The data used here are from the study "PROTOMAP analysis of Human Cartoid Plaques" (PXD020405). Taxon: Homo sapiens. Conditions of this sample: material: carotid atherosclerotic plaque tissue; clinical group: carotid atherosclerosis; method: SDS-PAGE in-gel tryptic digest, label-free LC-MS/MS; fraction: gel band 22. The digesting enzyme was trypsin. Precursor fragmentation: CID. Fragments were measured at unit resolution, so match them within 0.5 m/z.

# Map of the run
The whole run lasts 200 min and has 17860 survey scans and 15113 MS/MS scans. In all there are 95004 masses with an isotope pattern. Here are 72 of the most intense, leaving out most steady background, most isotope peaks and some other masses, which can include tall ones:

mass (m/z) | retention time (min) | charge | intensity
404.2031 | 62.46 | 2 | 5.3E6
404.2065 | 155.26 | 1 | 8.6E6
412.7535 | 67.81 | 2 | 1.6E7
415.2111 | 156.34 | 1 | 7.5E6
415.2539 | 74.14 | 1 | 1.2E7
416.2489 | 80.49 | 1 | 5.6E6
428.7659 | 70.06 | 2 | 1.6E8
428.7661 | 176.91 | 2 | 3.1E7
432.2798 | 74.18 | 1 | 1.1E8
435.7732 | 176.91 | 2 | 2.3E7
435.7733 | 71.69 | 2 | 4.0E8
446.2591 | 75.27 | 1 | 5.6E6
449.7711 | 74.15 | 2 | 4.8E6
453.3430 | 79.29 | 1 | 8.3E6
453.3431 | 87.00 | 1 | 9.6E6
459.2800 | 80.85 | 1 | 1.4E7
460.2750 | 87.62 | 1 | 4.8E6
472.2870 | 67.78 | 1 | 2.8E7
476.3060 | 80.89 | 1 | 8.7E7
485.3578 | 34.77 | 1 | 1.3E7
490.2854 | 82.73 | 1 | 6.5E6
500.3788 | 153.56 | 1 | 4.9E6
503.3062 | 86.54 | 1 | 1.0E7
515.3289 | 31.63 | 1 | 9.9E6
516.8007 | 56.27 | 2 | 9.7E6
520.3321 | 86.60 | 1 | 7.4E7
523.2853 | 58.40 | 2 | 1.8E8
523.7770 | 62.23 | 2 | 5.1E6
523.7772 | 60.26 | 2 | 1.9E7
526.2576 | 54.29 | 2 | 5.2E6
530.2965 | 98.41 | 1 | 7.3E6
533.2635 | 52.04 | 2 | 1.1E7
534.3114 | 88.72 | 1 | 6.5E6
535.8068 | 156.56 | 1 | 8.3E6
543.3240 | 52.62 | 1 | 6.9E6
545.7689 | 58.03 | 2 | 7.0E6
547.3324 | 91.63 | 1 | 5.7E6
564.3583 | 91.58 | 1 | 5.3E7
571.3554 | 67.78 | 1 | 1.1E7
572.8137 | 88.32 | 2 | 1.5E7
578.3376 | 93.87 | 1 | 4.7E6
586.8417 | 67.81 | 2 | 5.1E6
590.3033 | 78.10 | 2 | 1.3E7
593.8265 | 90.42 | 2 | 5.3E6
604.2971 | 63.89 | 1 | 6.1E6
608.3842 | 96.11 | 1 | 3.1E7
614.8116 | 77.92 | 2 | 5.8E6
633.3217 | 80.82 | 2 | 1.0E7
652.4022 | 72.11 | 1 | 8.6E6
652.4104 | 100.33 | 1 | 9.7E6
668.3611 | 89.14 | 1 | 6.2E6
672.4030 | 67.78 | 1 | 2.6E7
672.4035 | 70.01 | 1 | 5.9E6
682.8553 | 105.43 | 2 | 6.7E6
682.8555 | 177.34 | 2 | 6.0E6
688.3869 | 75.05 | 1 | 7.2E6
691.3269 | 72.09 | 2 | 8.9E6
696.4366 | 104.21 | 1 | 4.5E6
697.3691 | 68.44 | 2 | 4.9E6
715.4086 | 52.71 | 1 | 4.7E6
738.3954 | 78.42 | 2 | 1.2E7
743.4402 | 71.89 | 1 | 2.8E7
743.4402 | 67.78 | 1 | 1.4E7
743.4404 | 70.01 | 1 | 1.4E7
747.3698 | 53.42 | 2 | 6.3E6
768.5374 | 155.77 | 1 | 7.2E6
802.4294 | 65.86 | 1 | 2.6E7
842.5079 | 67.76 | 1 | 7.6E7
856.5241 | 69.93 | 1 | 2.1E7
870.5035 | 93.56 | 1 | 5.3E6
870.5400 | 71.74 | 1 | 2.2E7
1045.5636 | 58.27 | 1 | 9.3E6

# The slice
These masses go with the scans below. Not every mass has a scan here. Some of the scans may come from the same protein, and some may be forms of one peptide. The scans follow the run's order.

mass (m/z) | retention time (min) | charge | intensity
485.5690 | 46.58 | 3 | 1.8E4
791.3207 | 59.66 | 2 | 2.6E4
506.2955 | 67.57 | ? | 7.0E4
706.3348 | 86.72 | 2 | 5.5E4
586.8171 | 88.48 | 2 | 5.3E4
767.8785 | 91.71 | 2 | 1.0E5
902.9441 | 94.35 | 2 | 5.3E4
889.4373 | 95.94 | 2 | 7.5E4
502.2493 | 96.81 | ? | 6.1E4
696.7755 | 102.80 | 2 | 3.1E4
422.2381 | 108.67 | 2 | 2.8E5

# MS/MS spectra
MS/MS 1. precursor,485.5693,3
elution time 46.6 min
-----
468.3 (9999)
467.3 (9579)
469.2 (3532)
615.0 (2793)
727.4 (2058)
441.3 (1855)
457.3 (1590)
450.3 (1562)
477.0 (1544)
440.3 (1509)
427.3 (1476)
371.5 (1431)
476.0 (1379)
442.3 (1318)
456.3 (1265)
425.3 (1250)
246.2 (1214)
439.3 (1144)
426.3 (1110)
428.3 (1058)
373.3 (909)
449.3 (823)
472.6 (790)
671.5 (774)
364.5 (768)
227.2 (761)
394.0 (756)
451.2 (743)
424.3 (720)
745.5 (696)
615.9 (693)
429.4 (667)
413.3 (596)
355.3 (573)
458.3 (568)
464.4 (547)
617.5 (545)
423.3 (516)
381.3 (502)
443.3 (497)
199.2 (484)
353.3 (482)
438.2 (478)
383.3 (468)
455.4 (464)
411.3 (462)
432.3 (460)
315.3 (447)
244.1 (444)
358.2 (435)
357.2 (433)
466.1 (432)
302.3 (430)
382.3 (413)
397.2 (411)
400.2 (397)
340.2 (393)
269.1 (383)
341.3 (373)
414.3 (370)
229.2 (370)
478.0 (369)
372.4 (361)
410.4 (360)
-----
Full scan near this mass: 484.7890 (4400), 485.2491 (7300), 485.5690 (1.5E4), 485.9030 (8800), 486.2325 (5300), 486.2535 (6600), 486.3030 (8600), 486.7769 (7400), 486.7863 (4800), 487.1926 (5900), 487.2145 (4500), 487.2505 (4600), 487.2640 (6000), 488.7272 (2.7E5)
Ranked matches:
1. (pyro)-QDM(ox)TPGGGPGARRR 35%
2. (pyro)-QDMTPGGGP(ox)GARRR 20%
The doubt is over which residue is modified.
Source protein: Low-density lipoprotein receptor-related protein 10 (LRP10, Q7Z4F1), if the peptide is right
Peak assignments under the best match: 615.0 y12(2+); 227.2 b2 +(pyro)-QD; 449.3 b10(2+); 457.3 b4-18; 440.3 b10-18(2+); 458.3 b4-18+i

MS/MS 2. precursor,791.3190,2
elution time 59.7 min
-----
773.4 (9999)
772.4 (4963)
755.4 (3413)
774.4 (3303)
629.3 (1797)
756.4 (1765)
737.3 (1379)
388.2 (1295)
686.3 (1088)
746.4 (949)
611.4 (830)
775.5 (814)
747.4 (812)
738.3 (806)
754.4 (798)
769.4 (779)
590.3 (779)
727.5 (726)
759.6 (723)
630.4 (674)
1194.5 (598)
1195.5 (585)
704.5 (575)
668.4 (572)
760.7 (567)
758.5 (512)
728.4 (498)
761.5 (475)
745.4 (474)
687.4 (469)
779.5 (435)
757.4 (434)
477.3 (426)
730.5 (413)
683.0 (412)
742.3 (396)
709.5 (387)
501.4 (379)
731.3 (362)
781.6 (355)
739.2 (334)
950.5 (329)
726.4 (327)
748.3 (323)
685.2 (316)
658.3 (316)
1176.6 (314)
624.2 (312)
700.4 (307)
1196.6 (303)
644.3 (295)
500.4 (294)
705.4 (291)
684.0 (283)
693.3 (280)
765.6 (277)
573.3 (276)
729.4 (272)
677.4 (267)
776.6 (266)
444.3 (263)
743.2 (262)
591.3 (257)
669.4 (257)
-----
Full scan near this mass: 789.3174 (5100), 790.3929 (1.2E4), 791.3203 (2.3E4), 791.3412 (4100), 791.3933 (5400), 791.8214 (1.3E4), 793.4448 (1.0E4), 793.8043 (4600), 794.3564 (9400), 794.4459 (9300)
Ranked matches:
1. C(pam)PDGSTC(cam)C(cam)ELPSGK 90%
Source protein: Progranulin (GRN, P28799)
Peak assignments: 388.2 y4; 501.4 y5 +L; 950.5 y8 +C(cam)C(cam)E; 444.3 b4; 1194.5 b10; 773.4 y7-17; 774.4 y7-17+i

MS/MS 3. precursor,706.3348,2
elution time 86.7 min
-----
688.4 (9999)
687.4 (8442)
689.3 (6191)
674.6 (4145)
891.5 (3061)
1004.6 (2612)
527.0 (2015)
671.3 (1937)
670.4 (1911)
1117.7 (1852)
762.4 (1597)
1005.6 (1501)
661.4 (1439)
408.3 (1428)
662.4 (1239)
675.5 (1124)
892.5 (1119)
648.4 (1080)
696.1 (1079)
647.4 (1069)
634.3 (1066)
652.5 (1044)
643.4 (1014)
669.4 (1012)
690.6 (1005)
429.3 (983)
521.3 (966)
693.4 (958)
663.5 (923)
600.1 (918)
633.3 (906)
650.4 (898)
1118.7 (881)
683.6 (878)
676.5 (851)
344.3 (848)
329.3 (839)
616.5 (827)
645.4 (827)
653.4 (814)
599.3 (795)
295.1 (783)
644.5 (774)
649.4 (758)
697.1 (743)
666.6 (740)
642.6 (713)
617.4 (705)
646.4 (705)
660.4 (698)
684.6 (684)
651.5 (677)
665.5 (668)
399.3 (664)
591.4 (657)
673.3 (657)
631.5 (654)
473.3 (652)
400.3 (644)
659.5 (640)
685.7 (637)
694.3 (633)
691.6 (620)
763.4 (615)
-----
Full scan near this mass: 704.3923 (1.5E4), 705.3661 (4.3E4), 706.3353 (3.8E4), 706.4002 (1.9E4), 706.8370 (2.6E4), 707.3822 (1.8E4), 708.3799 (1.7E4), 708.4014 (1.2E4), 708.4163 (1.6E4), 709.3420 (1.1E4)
Ranked matches:
1. M(ox)M(ox)LLENC(cam)LVEK 90%
Source protein: Secreted frizzled-related protein 4 (SFRP4, Q6FHJ7)
Peak assignments: 648.4 y5; 762.4 y6 +N; 891.5 y7 +E; 1004.6 y8 +L; 1117.7 y9 +L; 295.1 b2 +M(ox)M(ox); 408.3 b3 +L; 521.3 b4 +L; 650.4 b5 +E; 763.4 y6+i; 892.5 y7+i; 1005.6 y8+i; 1118.7 y9+i

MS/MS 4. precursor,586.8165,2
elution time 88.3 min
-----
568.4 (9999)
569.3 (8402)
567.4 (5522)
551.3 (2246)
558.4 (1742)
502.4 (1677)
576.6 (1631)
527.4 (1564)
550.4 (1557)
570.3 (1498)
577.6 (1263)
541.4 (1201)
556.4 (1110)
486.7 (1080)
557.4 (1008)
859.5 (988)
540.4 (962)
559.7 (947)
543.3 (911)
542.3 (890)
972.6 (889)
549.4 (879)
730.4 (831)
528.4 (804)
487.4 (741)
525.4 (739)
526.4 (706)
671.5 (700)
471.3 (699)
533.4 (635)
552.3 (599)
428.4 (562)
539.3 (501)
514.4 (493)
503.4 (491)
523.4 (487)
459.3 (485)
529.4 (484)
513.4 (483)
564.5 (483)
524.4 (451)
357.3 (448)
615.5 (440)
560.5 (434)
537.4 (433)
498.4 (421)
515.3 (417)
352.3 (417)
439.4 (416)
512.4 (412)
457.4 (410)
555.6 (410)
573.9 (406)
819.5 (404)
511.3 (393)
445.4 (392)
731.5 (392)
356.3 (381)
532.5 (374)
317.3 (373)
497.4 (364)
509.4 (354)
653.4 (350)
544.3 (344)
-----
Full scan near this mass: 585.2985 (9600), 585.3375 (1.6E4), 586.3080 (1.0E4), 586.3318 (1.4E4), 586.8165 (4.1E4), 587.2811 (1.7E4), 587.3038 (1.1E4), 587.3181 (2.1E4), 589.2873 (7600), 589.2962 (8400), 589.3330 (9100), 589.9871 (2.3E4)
Ranked matches:
1. DEIEAAVKAAR 90%
Source protein: 2-aminomuconic semialdehyde dehydrogenase (ALDH8A1, Q9H2A2)
Peak assignments: 317.3 y3 +AAR; 445.4 y4 +K; 615.5 y6 +AV; 487.4 b4; 558.4 b5 +A; 428.4 y4-17; 527.4 y5-17; 540.4 b5-18; 459.3 a4

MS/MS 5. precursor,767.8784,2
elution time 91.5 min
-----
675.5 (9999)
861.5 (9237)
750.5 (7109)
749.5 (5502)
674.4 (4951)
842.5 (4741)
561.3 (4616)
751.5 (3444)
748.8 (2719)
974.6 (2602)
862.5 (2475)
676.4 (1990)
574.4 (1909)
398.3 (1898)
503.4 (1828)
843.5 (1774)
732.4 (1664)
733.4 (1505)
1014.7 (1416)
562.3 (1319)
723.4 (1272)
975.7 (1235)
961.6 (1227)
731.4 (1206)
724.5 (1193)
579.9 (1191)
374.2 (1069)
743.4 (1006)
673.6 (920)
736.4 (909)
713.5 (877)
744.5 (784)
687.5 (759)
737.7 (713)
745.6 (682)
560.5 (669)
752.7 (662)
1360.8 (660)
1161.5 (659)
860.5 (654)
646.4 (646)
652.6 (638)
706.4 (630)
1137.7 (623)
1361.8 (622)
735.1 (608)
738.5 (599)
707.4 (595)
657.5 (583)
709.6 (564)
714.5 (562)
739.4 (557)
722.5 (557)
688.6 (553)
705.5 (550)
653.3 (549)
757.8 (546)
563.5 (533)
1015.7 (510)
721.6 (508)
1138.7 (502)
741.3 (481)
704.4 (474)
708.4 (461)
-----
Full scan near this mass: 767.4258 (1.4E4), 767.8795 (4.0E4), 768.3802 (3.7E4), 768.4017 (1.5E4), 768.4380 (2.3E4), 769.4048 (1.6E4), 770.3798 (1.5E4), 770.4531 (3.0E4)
Ranked matches:
1. RAM(ox)NTQENATRAR 90%
Source protein: ATP-binding cassette sub-family B member 6 (ABCB6, Q9NP58)
Peak assignments: 503.4 y4; 574.4 y5 +A; 961.6 b8; 1014.7 b9-18; 1015.7 b9-18+i

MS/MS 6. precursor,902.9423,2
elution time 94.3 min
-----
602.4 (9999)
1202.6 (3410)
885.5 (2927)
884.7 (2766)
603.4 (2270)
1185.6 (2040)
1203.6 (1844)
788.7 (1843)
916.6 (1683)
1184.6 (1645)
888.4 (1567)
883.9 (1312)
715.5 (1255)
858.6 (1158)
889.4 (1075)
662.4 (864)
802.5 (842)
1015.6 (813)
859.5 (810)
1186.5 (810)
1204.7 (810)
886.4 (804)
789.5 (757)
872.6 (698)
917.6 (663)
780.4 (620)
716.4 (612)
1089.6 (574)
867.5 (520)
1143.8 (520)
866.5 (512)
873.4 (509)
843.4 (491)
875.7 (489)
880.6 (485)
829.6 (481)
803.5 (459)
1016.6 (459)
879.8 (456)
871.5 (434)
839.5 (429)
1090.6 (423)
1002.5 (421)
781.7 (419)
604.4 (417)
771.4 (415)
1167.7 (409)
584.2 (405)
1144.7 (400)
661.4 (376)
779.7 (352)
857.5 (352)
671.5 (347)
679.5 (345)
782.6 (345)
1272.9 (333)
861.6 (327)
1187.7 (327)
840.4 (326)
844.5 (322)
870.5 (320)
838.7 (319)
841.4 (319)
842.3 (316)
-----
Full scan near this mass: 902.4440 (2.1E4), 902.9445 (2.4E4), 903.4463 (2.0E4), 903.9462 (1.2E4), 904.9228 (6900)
Ranked matches:
1. NAMGC(cam)QILENRNGSLK 30%
2. HC(cam)EC(pam)TWDSKLILTK 10%
The evidence is split between these peptides.
Peak assignments under the best match: 788.7 y7; 1143.8 y10 +ILE; 662.4 b6; 888.4 b8 +IL; 870.5 b8-18; 871.5 b8-17; 789.5 y7+i; 889.4 b8+i; 1144.7 y10+i

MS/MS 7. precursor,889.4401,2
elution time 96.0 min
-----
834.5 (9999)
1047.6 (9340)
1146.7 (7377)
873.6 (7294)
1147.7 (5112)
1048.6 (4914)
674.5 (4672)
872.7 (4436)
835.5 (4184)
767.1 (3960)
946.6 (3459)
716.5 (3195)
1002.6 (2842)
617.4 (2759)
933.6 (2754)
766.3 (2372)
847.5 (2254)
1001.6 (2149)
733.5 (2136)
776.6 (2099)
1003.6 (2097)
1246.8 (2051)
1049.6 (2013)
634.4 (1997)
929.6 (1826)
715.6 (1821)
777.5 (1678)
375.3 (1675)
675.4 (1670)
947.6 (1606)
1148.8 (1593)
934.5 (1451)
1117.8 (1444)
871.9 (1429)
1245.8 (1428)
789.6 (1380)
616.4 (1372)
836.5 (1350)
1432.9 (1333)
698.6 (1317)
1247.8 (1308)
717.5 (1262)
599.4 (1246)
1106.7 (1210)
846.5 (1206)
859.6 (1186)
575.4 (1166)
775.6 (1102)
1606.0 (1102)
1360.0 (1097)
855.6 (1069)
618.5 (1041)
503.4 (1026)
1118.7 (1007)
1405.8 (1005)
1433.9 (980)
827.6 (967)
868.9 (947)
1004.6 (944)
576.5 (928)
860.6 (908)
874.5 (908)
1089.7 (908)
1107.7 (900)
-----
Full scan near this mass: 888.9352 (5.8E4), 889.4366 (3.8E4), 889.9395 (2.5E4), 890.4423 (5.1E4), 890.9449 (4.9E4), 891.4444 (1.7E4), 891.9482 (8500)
Ranked matches:
1. RMEDETQKELETLR 60%
Source protein: Isoform 2 of Phosphatidylinositol transfer protein beta isoform (PITPNB, P48739-2), if the peptide is right
Peak assignments: 1117.8 y9; 1246.8 y10 +E; 1118.7 y9+i; 1247.8 y10+i

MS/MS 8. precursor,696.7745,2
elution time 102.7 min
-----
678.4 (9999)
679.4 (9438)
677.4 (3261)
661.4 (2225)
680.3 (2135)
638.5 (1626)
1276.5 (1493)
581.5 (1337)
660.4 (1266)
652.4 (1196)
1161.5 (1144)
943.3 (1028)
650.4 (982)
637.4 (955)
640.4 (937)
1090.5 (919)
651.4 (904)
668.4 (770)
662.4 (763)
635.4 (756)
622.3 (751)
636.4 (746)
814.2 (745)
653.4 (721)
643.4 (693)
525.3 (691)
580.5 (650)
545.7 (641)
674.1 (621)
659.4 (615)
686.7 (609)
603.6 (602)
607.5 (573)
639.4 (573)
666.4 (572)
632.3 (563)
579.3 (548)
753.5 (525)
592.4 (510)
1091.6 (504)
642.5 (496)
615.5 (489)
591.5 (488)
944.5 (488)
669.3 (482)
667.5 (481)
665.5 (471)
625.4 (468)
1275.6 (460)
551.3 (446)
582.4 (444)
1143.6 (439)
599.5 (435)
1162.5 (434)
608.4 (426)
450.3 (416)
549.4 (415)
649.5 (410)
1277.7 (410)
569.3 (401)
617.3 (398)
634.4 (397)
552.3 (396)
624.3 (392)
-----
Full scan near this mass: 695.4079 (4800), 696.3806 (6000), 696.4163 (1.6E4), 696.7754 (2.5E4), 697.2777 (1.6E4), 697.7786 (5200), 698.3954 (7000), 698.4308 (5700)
Ranked matches:
1. MTEYDC(pam)EFANV 40%
Source protein: Dermatopontin (DPT, Q07507), if the peptide is right
Peak assignments: 450.3 y4; 579.3 y5 +E; 753.5 y6 +C(pam); 525.3 b4; 640.4 b5 +D; 814.2 b6 +C(pam); 943.3 b7 +E; 1090.5 b8 +F; 1161.5 b9 +A; 1275.6 b10 +N; 622.3 b5-18; 944.5 b7+i; 1091.6 b8+i; 1162.5 b9+i

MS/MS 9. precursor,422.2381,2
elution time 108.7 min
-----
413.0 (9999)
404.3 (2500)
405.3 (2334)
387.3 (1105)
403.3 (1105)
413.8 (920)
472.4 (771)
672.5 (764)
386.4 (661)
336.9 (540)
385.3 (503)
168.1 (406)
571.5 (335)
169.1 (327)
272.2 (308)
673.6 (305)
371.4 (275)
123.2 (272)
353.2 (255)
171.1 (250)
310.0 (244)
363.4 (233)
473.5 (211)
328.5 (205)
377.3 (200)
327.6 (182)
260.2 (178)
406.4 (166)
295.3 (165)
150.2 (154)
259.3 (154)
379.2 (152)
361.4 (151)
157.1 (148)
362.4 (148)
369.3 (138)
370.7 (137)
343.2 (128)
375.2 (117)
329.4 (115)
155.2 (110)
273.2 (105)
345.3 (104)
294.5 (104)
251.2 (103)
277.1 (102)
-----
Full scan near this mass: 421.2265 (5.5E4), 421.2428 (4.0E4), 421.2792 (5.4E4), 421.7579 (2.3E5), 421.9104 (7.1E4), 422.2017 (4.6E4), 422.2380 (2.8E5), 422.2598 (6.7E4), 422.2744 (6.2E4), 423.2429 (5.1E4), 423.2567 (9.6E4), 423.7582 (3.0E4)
Ranked matches:
1. GLKSADPR 90%
Source protein: Glutathione S-transferase LANCL1 (LANCL1, O43813)
Peak assignments: 272.2 y2 +PR; 387.3 y3 +D; 171.1 b2 +GL; 386.4 b4 +KS; 413.0 prec-18(2+)

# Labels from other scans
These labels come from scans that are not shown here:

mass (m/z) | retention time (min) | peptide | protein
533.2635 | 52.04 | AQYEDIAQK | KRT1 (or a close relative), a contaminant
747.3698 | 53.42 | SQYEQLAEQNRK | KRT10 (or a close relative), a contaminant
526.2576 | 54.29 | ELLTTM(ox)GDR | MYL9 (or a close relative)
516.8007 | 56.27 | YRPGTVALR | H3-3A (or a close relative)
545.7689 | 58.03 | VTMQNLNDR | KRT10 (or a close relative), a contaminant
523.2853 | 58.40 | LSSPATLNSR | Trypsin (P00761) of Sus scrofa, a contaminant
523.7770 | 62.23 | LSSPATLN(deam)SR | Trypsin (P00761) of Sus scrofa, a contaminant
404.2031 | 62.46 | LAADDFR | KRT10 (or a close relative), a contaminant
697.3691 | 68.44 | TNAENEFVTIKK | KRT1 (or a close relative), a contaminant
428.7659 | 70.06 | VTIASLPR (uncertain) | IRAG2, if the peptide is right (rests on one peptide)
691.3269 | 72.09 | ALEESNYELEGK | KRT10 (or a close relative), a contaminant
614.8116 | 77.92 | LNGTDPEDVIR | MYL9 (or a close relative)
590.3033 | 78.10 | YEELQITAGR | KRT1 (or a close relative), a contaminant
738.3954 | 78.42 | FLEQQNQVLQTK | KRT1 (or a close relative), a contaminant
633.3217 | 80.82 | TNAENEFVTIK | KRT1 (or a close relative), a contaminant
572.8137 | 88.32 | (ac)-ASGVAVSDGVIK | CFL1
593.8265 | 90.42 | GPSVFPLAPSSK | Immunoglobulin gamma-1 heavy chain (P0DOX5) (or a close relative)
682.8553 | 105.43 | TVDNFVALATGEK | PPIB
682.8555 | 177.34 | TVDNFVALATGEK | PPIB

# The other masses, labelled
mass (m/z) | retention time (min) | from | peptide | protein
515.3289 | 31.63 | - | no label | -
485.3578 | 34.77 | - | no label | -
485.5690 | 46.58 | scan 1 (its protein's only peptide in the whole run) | (pyro)-QDM(ox)TPGGGPGARRR (only a guess) | LRP10, if the peptide is right (rests on one peptide)
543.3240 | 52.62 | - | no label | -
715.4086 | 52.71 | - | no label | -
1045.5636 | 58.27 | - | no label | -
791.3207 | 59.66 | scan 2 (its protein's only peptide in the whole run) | C(pam)PDGSTC(cam)C(cam)ELPSGK | GRN (rests on one peptide)
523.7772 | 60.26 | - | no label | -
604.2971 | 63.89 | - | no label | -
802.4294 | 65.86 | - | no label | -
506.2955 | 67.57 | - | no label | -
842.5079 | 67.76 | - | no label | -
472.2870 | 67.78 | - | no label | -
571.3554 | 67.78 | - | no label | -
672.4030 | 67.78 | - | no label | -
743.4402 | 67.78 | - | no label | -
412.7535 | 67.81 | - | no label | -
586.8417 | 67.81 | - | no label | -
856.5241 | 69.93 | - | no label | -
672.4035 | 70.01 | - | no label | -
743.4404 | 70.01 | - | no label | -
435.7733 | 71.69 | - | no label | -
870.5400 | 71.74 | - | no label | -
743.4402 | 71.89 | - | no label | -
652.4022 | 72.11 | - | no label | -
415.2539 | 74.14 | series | likely a PEG-type polymer or detergent, one of a series with steps of C2H4O | -
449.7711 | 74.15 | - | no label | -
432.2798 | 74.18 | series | likely a PEG-type polymer or detergent, one of a series with steps of C2H4O | -
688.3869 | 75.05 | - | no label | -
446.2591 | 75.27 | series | likely a PEG-type polymer or detergent, one of a series with steps of C2H4O | -
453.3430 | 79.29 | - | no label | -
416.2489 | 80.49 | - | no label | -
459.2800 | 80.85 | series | likely a PEG-type polymer or detergent, one of a series with steps of C2H4O | -
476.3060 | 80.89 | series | likely a PEG-type polymer or detergent, one of a series with steps of C2H4O | -
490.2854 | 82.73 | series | likely a PEG-type polymer or detergent, one of a series with steps of C2H4O | -
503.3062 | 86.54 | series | likely a PEG-type polymer or detergent, one of a series with steps of C2H4O | -
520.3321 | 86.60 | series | likely a PEG-type polymer or detergent, one of a series with steps of C2H4O | -
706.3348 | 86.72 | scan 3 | M(ox)M(ox)LLENC(cam)LVEK | SFRP4
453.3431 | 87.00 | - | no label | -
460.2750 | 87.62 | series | likely a PEG-type polymer or detergent, one of a series with steps of C2H4O | -
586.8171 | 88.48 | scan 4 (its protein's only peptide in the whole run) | DEIEAAVKAAR | ALDH8A1 (rests on one peptide)
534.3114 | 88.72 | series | likely a PEG-type polymer or detergent, one of a series with steps of C2H4O | -
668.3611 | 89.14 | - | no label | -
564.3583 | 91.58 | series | likely a PEG-type polymer or detergent, one of a series with steps of C2H4O | -
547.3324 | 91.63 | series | likely a PEG-type polymer or detergent, one of a series with steps of C2H4O | -
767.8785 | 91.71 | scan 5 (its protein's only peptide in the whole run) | RAM(ox)NTQENATRAR | ABCB6 (rests on one peptide)
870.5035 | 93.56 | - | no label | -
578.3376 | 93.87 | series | likely a PEG-type polymer or detergent, one of a series with steps of C2H4O | -
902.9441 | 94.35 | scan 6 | NAMGC(cam)QILENRNGSLK (only a guess) | -
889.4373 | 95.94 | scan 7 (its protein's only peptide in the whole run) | RMEDETQKELETLR (uncertain) | PITPNB, if the peptide is right (rests on one peptide)
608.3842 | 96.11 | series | likely a PEG-type polymer or detergent, one of a series with steps of C2H4O | -
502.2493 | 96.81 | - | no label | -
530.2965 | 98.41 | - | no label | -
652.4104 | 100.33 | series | likely a PEG-type polymer or detergent, one of a series with steps of C2H4O | -
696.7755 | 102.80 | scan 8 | MTEYDC(pam)EFANV (only a guess) | DPT, if the peptide is right
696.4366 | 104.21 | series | likely a PEG-type polymer or detergent, one of a series with steps of C2H4O | -
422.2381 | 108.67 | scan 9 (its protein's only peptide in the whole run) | GLKSADPR | LANCL1 (rests on one peptide)
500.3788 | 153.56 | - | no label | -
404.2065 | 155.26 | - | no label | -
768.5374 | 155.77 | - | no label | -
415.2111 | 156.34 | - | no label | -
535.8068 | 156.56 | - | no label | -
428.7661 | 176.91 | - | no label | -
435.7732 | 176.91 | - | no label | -